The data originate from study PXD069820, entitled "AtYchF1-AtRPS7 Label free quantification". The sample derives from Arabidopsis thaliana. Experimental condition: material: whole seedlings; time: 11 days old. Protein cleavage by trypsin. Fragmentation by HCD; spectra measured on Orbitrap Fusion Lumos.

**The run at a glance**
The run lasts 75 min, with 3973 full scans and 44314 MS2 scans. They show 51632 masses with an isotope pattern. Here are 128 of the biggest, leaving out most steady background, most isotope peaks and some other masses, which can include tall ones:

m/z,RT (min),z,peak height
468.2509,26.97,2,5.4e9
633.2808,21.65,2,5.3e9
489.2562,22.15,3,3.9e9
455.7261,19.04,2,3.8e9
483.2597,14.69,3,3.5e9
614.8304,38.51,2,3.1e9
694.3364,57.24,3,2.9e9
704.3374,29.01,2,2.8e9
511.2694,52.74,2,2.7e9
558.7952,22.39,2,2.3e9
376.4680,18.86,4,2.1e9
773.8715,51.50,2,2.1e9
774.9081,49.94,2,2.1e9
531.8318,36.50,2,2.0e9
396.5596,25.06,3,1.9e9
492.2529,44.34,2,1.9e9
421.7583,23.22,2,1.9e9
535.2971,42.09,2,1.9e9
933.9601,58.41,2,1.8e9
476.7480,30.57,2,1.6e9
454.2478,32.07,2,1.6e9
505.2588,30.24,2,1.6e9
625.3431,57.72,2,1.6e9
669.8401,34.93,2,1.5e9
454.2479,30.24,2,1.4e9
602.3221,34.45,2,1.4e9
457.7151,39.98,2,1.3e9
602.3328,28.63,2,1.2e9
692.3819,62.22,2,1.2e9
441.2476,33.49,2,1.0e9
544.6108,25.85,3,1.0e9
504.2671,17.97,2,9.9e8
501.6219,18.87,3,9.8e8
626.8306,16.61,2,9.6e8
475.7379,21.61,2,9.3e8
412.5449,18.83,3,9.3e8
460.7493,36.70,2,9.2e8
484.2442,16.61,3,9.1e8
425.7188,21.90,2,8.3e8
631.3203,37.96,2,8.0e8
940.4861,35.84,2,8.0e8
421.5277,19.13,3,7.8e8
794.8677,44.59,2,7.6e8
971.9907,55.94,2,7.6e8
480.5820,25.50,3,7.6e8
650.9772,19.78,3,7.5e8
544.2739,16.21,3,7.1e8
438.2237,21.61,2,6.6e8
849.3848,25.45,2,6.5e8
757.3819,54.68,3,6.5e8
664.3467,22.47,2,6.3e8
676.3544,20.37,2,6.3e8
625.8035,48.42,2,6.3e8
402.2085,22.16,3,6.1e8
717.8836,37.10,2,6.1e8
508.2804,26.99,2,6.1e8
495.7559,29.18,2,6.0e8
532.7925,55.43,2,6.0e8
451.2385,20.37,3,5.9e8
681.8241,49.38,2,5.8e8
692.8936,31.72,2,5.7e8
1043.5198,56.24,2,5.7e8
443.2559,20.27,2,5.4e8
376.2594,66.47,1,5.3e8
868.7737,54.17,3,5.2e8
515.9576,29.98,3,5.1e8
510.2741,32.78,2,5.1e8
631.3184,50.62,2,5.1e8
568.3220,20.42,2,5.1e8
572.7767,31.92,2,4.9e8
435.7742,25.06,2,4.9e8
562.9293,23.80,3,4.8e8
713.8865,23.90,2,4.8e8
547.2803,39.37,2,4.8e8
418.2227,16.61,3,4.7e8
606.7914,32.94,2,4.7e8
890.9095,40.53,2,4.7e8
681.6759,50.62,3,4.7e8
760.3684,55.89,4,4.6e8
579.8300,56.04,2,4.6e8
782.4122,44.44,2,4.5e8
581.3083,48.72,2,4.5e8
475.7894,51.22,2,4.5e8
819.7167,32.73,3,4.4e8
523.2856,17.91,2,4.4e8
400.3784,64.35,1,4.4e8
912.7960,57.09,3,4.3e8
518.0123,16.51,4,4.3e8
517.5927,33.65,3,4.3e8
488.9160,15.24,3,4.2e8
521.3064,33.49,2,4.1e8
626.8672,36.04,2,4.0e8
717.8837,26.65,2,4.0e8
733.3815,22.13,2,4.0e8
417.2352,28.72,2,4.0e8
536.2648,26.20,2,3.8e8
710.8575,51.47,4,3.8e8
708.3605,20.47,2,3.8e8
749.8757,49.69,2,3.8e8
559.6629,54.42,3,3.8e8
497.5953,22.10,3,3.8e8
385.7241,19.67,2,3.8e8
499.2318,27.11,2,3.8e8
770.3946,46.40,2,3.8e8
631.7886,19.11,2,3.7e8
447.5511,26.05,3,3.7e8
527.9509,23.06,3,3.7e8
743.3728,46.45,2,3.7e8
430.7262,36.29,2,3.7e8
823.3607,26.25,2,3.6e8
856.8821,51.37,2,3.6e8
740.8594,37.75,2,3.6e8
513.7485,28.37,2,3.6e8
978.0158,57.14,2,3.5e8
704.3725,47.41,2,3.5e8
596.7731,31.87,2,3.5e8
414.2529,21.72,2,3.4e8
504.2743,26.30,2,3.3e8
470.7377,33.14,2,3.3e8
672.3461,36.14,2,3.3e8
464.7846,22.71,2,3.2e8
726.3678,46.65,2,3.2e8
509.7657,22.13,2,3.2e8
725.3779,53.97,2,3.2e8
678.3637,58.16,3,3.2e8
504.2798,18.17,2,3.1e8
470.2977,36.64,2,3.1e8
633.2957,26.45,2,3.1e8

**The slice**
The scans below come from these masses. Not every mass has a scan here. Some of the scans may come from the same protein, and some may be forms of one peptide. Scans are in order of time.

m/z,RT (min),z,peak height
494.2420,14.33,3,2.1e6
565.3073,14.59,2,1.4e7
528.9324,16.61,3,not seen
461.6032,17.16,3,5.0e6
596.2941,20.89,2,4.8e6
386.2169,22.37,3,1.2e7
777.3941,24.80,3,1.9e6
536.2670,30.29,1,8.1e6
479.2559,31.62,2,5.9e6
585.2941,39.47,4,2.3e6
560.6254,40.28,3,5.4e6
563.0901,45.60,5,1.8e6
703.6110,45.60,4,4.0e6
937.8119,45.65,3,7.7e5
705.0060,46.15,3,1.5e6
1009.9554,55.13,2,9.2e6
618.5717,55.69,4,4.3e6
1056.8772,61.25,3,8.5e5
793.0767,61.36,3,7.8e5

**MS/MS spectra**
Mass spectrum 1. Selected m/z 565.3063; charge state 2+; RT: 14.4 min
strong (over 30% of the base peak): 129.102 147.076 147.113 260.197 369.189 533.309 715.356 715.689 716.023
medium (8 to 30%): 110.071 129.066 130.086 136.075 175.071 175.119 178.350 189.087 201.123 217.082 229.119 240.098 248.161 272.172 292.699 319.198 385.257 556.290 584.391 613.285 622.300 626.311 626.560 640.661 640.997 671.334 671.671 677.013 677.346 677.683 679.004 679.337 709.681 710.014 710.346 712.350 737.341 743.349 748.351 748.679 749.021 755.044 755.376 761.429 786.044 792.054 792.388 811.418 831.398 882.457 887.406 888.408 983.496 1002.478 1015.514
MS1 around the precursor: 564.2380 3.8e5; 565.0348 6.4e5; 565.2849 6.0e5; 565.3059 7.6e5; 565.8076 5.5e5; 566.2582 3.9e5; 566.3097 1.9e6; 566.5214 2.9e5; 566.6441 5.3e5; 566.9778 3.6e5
Peptide candidates: {"RPDPM[+15.9949]VVATK": "99%"}
Marked peaks:
* 129.10 = y1-H2O
* 130.09 = y1-NH3
* 147.11 = y1
* 248.16 = y2
* 319.20 = y3
* 369.19 = b3
* 533.31 = precursor-CH4SO++
* 556.29 = precursor-H2O++
* 613.29 = b5
* 712.35 = b6
* 761.43 = y7
* 811.42 = b7
* 882.46 = b8
* 983.50 = b9

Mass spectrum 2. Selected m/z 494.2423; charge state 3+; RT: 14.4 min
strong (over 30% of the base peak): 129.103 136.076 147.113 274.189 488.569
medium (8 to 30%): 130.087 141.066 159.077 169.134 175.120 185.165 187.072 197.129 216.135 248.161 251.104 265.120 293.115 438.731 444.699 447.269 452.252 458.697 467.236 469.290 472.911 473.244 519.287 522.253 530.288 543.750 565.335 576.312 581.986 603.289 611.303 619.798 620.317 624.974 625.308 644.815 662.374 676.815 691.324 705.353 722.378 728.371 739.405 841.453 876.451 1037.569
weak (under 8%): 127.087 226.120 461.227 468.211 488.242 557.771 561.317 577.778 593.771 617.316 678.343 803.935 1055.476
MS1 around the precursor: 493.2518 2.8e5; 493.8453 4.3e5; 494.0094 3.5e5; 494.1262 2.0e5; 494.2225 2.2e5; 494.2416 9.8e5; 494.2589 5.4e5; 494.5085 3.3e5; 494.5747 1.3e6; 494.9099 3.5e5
Peptide candidates: {"KGEETM[+15.9949]SHIGFTK": "99%"}
Marked peaks:
* 129.10 = y1-H2O
* 130.09 = y1-NH3
* 147.11 = y1
* 248.16 = y2
* 452.25 = y4
* 458.70 = b8++
* 472.91 = precursor-CH4SO+++
* 473.24 = precursor-CH4SO+++ isotope
* 488.24 = precursor-H2O+++
* 488.57 = precursor-NH3+++
* 543.75 = b10++
* 565.34 = y5
* 644.82 = y12-CH4SO++
* 676.82 = y12++

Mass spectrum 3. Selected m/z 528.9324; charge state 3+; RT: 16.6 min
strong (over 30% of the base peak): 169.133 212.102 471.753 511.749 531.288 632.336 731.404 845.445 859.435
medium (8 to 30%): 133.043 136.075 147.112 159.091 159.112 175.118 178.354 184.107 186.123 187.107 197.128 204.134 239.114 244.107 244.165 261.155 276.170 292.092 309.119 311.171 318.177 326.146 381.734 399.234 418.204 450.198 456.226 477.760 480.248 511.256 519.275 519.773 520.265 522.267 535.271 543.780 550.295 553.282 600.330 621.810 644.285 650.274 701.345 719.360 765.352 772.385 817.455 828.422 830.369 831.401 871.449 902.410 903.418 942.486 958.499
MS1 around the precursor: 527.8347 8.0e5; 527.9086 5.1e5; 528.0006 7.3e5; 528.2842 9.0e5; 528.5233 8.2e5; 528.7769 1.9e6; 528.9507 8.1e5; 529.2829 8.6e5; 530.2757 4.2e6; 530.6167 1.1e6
Peptide candidates: {"GWVHYAVHRPEPH": "75%", "anything else": "25%"}
Marked peaks:
* 136.08 = imm(Y)
* 159.09 = imm(W)
* 244.11 = b2
* 471.75 = y8++
* 553.28 = y9++
* 621.81 = y10++
* 772.39 = y6
* 871.45 = y7
* 942.49 = y8

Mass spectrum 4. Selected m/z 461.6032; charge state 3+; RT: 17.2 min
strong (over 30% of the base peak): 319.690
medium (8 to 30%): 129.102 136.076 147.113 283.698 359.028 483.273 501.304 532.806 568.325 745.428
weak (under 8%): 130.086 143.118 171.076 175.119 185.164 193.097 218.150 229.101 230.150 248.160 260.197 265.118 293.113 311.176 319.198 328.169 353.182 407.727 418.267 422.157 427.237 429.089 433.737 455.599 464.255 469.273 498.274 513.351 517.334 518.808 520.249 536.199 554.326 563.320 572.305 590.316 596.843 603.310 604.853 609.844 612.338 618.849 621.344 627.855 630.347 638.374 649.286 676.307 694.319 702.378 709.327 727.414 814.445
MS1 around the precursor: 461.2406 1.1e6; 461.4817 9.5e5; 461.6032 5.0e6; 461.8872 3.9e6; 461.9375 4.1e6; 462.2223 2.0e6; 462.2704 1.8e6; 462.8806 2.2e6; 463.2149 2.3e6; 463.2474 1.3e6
Compared with scan 1, the neutral mass is about 253.19 Da heavier. The peaks in common include scan 1's y1, y2 and y3.
Peptide candidates: {"LRRPDPMVVATK": "99%"}
Marked peaks:
* 129.10 = y1-H2O
* 130.09 = y1-NH3
* 147.11 = y1
* 229.10 = PM internal
* 230.15 = y2-H2O
* 248.16 = y2
* 311.18 = b5-NH3++
* 319.20 = y3
* 319.69 = b5++
* 328.17 = PMV internal
* 418.27 = y4
* 427.24 = PMVV internal
* 433.74 = b7++
* 455.60 = precursor-H2O+++
* 483.27 = b8++
* 498.27 = PMVVA internal
* 517.33 = y5
* 532.81 = b9++
* 568.33 = b10++
* 609.84 = b11-H2O++
* 618.85 = b11++
* 621.34 = b5-NH3
* 638.37 = b5
* 727.41 = y7-H2O
* 745.43 = y7

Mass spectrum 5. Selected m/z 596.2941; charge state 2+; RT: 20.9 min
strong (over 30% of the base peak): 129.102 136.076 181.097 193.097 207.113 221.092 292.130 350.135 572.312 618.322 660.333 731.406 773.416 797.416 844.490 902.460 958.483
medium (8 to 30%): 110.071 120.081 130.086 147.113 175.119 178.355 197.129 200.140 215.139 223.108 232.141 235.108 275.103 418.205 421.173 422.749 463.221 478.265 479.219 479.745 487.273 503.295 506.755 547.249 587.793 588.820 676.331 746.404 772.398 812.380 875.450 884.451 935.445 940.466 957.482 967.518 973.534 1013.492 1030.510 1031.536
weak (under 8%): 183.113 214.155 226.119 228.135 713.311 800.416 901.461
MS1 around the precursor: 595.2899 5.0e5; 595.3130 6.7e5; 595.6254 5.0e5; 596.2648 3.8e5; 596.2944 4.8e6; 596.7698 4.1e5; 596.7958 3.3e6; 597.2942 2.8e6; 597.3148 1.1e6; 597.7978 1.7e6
Peptide candidates: {"SFGTETHWVK": "90%"}
Marked peaks:
* 110.07 = imm(H)
* 120.08 = imm(F)
* 129.10 = y1-H2O
* 130.09 = y1-NH3
* 147.11 = y1
* 207.11 = a2
* 235.11 = b2
* 292.13 = b3
* 940.47 = y8-NH3
* 957.48 = y8

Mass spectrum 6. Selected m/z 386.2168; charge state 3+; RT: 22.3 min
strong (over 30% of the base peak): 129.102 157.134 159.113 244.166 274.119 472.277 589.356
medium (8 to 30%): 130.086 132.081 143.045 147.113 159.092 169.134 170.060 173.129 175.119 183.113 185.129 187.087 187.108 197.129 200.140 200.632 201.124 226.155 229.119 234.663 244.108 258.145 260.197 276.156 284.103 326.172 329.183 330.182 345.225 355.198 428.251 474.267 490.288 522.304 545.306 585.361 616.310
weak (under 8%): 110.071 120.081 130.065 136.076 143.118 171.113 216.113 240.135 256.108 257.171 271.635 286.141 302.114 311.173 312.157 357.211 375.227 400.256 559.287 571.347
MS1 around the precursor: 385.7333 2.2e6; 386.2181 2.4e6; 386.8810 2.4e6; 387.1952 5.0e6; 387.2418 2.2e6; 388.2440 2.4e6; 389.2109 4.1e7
Peptide candidates: {"AKEVLGWEPK": "99%"}
Marked peaks:
* 129.10 = y1-H2O
* 130.09 = y1-NH3
* 147.11 = y1
* 159.09 = imm(W)
* 183.11 = b2-NH3
* 187.11 = y3++
* 200.14 = b2
* 226.16 = y2-H2O
* 244.17 = y2
* 271.64 = y4-NH3++
* 311.17 = b3-H2O
* 312.16 = b3-NH3
* 329.18 = b3
* 355.20 = y3-H2O
* 357.21 = KEV internal
* 400.26 = a4
* 428.25 = b4
* 559.29 = y4
* 616.31 = y5

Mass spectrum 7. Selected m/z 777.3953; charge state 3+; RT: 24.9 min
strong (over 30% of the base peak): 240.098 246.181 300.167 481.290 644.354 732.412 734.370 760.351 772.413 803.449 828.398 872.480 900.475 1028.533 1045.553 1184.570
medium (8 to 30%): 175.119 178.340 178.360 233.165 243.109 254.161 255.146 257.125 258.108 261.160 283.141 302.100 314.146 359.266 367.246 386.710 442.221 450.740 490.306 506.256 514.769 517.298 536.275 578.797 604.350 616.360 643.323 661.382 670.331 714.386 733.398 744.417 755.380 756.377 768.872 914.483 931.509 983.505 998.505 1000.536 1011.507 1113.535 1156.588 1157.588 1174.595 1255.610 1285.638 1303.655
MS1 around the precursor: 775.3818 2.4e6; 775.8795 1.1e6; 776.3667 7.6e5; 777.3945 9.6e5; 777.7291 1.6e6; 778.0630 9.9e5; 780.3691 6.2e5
Peptide candidates: {"RPLNYQQQQENQAQNMLVK": "99%"}
Marked peaks:
* 175.12 = b3-H2O++
* 240.10 = QE-H2O internal
* 243.11 = NQ internal
* 246.18 = y2
* 254.16 = b2
* 257.13 = QQ internal
* 258.11 = QE internal
* 314.15 = NQA internal
* 359.27 = y3
* 367.25 = b3
* 386.71 = b6++
* 442.22 = b7-NH3++
* 450.74 = b7++
* 481.29 = b4
* 490.31 = y4
* 506.26 = b8-NH3++
* 514.77 = b8++
* 578.80 = b9++
* 604.35 = y5
* 616.36 = a5
* 643.32 = b10++
* 644.35 = b5
* 732.41 = y6
* 744.42 = a6
* 755.38 = b6-NH3
* 772.41 = b6
* 803.45 = y7
* 872.48 = a7
* 900.48 = b7
* 914.48 = y8-NH3
* 931.51 = y8
* 1000.54 = a8
* 1011.51 = b8-NH3
* 1028.53 = b8
* 1045.55 = y9
* 1156.59 = b9
* 1157.59 = b9 isotope
* 1174.60 = y10
* 1285.64 = b10

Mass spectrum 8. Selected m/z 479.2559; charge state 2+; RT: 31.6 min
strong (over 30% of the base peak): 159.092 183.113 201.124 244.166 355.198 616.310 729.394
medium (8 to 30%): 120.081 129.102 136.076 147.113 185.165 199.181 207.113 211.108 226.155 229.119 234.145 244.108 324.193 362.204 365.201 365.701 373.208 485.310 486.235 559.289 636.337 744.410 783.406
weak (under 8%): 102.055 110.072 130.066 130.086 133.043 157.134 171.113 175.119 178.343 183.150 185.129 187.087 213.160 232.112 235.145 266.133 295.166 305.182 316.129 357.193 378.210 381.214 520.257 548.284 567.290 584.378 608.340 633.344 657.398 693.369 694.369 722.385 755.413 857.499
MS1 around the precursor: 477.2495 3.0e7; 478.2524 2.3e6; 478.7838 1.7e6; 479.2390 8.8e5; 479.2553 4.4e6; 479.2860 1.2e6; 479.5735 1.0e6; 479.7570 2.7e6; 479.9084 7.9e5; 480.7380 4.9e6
Relative to scan 6, this peptide measures about 199.13 Da lighter. Shared peaks include that scan's y1, y2, y4 and y5. Moved by the same mass: that scan's b4 to 229.12 (b2 here).
Peptide candidates: {"EVLGWEPK": "99%"}
Marked peaks:
* 102.06 = a1
* 129.10 = y1-H2O
* 130.09 = y1-NH3
* 147.11 = y1
* 159.09 = imm(W)
* 171.11 = LG internal
* 185.17 = VL-CO internal
* 201.12 = a2
* 211.11 = b2-H2O
* 213.16 = VL internal
* 226.16 = y2-H2O
* 229.12 = b2
* 244.11 = GW internal
* 244.17 = y2
* 316.13 = WE internal
* 324.19 = b3-H2O
* 355.20 = y3-H2O
* 357.19 = LGW internal
* 365.20 = y6++
* 373.21 = y3
* 381.21 = b4-H2O
* 486.24 = LGWE internal
* 559.29 = y4
* 567.29 = b5-H2O
* 616.31 = y5
* 729.39 = y6

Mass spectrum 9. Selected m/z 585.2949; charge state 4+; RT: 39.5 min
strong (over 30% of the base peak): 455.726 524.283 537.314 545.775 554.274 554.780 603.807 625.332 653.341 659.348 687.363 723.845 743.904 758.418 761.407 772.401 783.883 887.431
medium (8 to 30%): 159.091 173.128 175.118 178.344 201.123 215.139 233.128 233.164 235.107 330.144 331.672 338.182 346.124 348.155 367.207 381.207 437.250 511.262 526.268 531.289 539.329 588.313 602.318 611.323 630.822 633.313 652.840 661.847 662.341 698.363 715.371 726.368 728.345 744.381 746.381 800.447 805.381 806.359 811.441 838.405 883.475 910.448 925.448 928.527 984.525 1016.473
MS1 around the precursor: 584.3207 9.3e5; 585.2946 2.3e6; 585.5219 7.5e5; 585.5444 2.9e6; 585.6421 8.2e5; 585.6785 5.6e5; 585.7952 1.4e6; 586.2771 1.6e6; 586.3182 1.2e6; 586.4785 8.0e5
Peptide candidates: {"KPQNHGVPYSLTEDFTSVYR": "99%"}
Marked peaks:
* 173.13 = SL-CO internal
* 175.12 = y1
* 201.12 = SL internal
* 215.14 = LT internal
* 330.14 = PYS-H2O internal
* 331.67 = b6++
* 338.18 = y2
* 346.12 = TED internal
* 348.16 = PYS internal
* 381.21 = b7++
* 437.25 = y3
* 511.26 = b9++
* 524.28 = y4
* 545.78 = b10-H2O++
* 554.78 = b10++
* 602.32 = b11-H2O++
* 611.32 = b11++
* 625.33 = y5
* 633.31 = PQNHGV internal
* 652.84 = b12-H2O++
* 653.34 = b12-H2O++ isotope
* 661.85 = b12++
* 662.34 = b6
* 726.37 = b13++
* 744.38 = b7-NH3
* 761.41 = b7
* 772.40 = y6
* 783.88 = b14++
* 887.43 = y7
* 1016.47 = y8

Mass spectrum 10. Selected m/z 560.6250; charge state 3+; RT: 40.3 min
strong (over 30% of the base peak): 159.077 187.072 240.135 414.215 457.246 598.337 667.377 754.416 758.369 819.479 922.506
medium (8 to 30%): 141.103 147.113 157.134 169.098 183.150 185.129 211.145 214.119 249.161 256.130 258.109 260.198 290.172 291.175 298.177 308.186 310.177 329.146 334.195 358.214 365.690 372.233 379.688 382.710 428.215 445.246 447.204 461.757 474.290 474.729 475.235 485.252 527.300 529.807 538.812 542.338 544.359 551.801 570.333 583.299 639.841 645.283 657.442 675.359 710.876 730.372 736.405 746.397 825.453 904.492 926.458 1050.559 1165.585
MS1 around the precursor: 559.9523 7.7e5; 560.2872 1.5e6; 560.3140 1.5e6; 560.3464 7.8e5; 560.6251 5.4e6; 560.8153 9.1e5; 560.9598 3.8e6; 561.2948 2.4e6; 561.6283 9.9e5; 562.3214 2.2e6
Peptide candidates: {"IYHLAC[+57.0215]PASPIFYK": "99%"}
Marked peaks:
* 141.10 = PA-CO internal
* 147.11 = y1
* 157.13 = LA-CO internal
* 159.08 = AS internal
* 169.10 = PA internal
* 183.15 = PI-CO internal
* 185.13 = LA internal
* 211.15 = PI internal
* 249.16 = a2
* 256.13 = PAS internal
* 298.18 = SPI internal
* 310.18 = y2
* 334.20 = y5++
* 358.21 = PIF internal
* 379.69 = b6++
* 414.22 = b3
* 428.22 = b7++
* 445.25 = SPIF internal
* 457.25 = y3
* 461.76 = y8++
* 485.25 = YHLA internal
* 527.30 = b4
* 570.33 = y4
* 598.34 = b5
* 667.38 = y5
* 730.37 = a6
* 736.41 = y6-H2O
* 754.42 = y6
* 758.37 = b6
* 825.45 = y7
* 904.49 = y8-H2O
* 922.51 = y8
* 926.46 = b8

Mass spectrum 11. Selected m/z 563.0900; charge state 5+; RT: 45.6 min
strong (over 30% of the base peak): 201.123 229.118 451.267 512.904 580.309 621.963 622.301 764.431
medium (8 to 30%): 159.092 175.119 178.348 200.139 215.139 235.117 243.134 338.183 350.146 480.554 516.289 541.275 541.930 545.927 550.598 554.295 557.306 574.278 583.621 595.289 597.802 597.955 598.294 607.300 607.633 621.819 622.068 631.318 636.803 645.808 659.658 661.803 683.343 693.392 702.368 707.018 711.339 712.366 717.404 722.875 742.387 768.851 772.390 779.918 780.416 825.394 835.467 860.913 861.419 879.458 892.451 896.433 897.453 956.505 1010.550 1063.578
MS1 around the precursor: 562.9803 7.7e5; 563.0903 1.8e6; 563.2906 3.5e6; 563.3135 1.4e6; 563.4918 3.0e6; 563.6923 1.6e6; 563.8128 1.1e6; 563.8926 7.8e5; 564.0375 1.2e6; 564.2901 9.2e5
Peptide candidates: {"DIVPHDPNGQARPDHVDLAALEIYR": "99%"}
Marked peaks:
* 175.12 = y1
* 201.12 = a2
* 215.14 = LE-CO internal
* 229.12 = b2
* 235.12 = PH internal
* 243.13 = LE internal
* 338.18 = y2
* 350.15 = PHD internal
* 451.27 = y3
* 550.60 = b15+++
* 580.31 = y4
* 583.62 = b16+++
* 621.96 = b17+++
* 622.30 = b17+++ isotope
* 659.66 = b18+++
* 683.34 = b19+++
* 693.39 = y5
* 707.02 = b20+++
* 712.37 = y19+++
* 764.43 = y6
* 825.39 = b15++
* 835.47 = y7
* 1063.58 = y9

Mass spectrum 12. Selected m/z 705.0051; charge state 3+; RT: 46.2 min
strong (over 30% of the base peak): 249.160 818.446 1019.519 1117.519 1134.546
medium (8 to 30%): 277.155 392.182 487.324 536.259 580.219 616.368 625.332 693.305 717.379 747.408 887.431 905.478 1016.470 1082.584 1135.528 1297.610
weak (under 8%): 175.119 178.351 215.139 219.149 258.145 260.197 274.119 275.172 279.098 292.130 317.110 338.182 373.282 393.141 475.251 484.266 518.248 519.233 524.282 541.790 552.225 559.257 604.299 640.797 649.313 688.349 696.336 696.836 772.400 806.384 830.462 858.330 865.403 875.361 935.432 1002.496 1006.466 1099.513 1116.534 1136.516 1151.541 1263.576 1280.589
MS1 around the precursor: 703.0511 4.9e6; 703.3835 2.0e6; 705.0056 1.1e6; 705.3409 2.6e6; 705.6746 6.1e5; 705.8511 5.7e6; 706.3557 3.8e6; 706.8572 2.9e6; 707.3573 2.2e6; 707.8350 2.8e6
Against scan 9, this peptide measures about 225.16 Da lighter. The peaks in common include scan 9's y1, y2, y4, y5, y6, y7 and y8. Shifted by that mass: scan 9's b7 to 536.26 (b5 here).
Peptide candidates: {"QNHGVPYSLTEDFTSVYR": "99%"}
Marked peaks:
* 175.12 = y1
* 338.18 = y2
* 518.25 = b5-H2O
* 519.23 = b5-NH3
* 524.28 = y4
* 536.26 = b5
* 559.26 = y9++
* 625.33 = y5
* 772.40 = y6
* 865.40 = b8-H2O
* 887.43 = y7
* 1016.47 = y8
* 1099.51 = y9-H2O
* 1117.52 = y9

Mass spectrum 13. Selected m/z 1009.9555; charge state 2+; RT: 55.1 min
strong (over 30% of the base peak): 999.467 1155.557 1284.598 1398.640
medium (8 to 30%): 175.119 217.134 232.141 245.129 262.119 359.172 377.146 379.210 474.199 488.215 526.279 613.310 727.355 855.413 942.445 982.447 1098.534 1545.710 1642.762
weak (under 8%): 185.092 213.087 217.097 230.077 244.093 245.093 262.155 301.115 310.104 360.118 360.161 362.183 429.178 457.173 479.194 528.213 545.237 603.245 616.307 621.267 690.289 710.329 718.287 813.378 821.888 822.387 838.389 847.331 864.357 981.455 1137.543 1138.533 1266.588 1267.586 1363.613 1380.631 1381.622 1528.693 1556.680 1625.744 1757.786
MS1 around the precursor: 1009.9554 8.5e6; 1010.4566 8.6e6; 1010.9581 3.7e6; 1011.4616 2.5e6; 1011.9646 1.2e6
Peptide candidates: {"FNDPFNEGVGSQNSFFGR": "99%"}
Marked peaks:
* 175.12 = y1
* 185.09 = DP-CO internal
* 213.09 = DP internal
* 217.13 = PF-CO internal
* 230.08 = ND internal
* 232.14 = y2
* 244.09 = NE internal
* 245.09 = b2-NH3
* 245.13 = PF internal
* 262.12 = b2
* 301.12 = NEG internal
* 359.17 = PFN internal
* 360.12 = b3-NH3
* 362.18 = y3-NH3
* 377.15 = b3
* 379.21 = y3
* 457.17 = b4-NH3
* 474.20 = b4
* 488.22 = PFNE internal
* 526.28 = y4
* 545.24 = PFNEG internal
* 613.31 = y5
* 621.27 = b5
* 710.33 = y6-NH3
* 718.29 = b6-NH3
* 727.36 = y6
* 813.38 = y15-NH3++
* 821.89 = y15++
* 822.39 = y15++ isotope
* 838.39 = y7-NH3
* 847.33 = b7-NH3
* 855.41 = y7
* 864.36 = b7
* 942.45 = y8
* 981.46 = y9-H2O
* 982.45 = y9-NH3
* 999.47 = y9
* 1098.53 = y10
* 1137.54 = y11-H2O
* 1138.53 = y11-NH3
* 1155.56 = y11
* 1266.59 = y12-H2O
* 1267.59 = y12-H2O isotope
* 1284.60 = y12
* 1380.63 = y13-H2O
* 1381.62 = y13-NH3
* 1398.64 = y13
* 1528.69 = y14-NH3
* 1545.71 = y14
* 1625.74 = y15-NH3
* 1642.76 = y15
* 1757.79 = y16

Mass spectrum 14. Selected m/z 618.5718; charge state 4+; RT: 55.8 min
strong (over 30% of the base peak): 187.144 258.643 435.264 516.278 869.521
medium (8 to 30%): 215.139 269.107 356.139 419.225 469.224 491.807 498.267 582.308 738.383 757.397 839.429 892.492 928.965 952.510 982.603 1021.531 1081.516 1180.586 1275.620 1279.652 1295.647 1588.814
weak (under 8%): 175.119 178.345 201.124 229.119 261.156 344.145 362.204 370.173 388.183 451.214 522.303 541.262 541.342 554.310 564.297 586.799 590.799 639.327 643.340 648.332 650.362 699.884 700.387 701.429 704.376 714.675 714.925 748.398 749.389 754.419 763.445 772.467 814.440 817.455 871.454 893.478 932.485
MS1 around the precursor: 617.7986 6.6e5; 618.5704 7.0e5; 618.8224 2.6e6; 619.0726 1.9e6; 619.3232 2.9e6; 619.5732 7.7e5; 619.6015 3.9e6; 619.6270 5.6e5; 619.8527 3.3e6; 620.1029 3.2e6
Peptide candidates: {"MHSLLPDQLHILDIDDVPGTNK": "99%"}
Marked peaks:
* 201.12 = SL internal
* 229.12 = LD internal
* 258.64 = y5++
* 261.16 = y2
* 269.11 = b2
* 344.15 = DID internal
* 356.14 = b3
* 362.20 = y3
* 370.17 = PGTN internal
* 419.23 = y4
* 451.21 = b4-H2O
* 469.22 = b4
* 498.27 = y5-H2O
* 516.28 = y5
* 554.31 = a5
* 564.30 = b5-H2O
* 582.31 = b5
* 586.80 = b10++
* 643.34 = b11++
* 699.88 = b12++
* 700.39 = b12++ isotope
* 704.38 = PDQLHI internal
* 748.40 = b13-H2O++
* 757.40 = b13++
* 871.45 = b15++
* 928.97 = b16++

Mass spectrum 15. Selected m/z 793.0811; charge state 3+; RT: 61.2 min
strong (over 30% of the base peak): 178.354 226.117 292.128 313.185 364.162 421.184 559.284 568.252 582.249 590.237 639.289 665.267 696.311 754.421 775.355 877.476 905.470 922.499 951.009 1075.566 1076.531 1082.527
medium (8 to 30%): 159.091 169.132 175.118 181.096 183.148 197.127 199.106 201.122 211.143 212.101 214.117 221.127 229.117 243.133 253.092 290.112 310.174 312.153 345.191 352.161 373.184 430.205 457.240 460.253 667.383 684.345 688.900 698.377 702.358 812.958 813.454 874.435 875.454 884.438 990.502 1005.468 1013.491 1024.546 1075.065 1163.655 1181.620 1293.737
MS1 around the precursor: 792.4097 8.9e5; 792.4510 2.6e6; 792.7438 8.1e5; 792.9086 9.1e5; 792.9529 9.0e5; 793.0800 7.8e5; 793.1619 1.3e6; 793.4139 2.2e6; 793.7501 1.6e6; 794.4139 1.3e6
Compared with scan 10, this peptide measures about 697.37 Da heavier. Recurring here: that scan's y2, y3, y5, y6 and y8.
Peptide candidates: {"LIEVDQIYHLAC[+57.0215]PASPIFYK": "90%"}
Marked peaks:
* 310.17 = y2
* 457.24 = y3
* 667.38 = y5
* 698.38 = b6
* 702.36 = y12++
* 754.42 = y6
* 905.47 = y8-NH3
* 922.50 = y8
* 1082.53 = y9

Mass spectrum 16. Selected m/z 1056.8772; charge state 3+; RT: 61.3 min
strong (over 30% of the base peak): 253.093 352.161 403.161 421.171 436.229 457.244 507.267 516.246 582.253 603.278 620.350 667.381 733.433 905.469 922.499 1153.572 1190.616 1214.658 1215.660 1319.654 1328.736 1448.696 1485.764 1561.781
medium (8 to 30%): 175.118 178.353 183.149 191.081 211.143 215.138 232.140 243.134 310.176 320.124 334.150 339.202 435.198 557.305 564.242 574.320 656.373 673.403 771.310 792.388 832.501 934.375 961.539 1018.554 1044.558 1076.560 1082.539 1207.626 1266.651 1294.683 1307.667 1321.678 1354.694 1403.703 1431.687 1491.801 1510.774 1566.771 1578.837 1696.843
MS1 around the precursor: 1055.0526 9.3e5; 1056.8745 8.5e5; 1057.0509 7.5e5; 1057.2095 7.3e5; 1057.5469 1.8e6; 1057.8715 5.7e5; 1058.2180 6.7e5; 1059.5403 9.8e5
Compared with scan 15, this peptide measures about 791.39 Da heavier. The peaks in common include that scan's y2, y3, y5, y8 and y9.
Peptide candidates: {"HDVTEPLLIEVDQIYHLAC[+57.0215]PASPIFYK": "99%"}
Marked peaks:
* 253.09 = b2
* 310.18 = y2
* 334.15 = b3-H2O
* 352.16 = b3
* 435.20 = b4-H2O
* 457.24 = y3
* 564.24 = b5-H2O
* 582.25 = b5
* 667.38 = y5
* 792.39 = b7
* 905.47 = b8
* 922.50 = y8
* 1018.55 = b9
* 1082.54 = y9
* 1153.57 = y10
* 1266.65 = y11
* 1403.70 = y12
* 1566.77 = y13

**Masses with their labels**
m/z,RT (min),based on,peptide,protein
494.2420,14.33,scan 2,KGEETM[+15.9949]SHIGFTK,DOX1
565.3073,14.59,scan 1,RPDPM[+15.9949]VVATK,DOX1
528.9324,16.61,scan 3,GWVHYAVHRPEPH (uncertain),"CKS1, if the peptide is right"
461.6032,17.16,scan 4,LRRPDPMVVATK,DOX1
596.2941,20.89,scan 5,SFGTETHWVK,UPP
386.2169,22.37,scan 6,AKEVLGWEPK,UXS5 (or a close relative)
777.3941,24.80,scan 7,RPLNYQQQQENQAQNMLVK,CKS1
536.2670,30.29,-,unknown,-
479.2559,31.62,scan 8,EVLGWEPK,UXS5 (or a close relative)
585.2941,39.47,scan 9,KPQNHGVPYSLTEDFTSVYR,DOX1
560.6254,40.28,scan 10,IYHLAC[+57.0215]PASPIFYK,UXS5 (or a close relative)
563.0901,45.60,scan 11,DIVPHDPNGQARPDHVDLAALEIYR,DOX1
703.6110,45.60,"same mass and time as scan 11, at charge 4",DIVPHDPNGQARPDHVDLAALEIYR,DOX1
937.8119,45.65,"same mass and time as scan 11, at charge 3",DIVPHDPNGQARPDHVDLAALEIYR,DOX1
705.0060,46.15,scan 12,QNHGVPYSLTEDFTSVYR,DOX1
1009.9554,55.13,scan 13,FNDPFNEGVGSQNSFFGR,DOX1
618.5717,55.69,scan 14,MHSLLPDQLHILDIDDVPGTNK,DOX1
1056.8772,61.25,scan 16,HDVTEPLLIEVDQIYHLAC[+57.0215]PASPIFYK,UXS5
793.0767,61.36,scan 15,LIEVDQIYHLAC[+57.0215]PASPIFYK,UXS5

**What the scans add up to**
- Scans 1, 2, 4, 9, 11, 12, 13 and 14: 8 peptides of Alpha-dioxygenase 1 (DOX1, Q9SGH6). These scans cover residues 97-114, 125-136, 368-409, 426-438 and 462-486 of its 639 residues.
- Scans 6, 8, 10, 15 and 16: 5 peptides of UDP-glucuronic acid decarboxylase 5 (UXS5, Q9SN95). These scans cover residues 84-110 and 309-318 of its 341 residues. 3 of the peptides could also come from a close relative.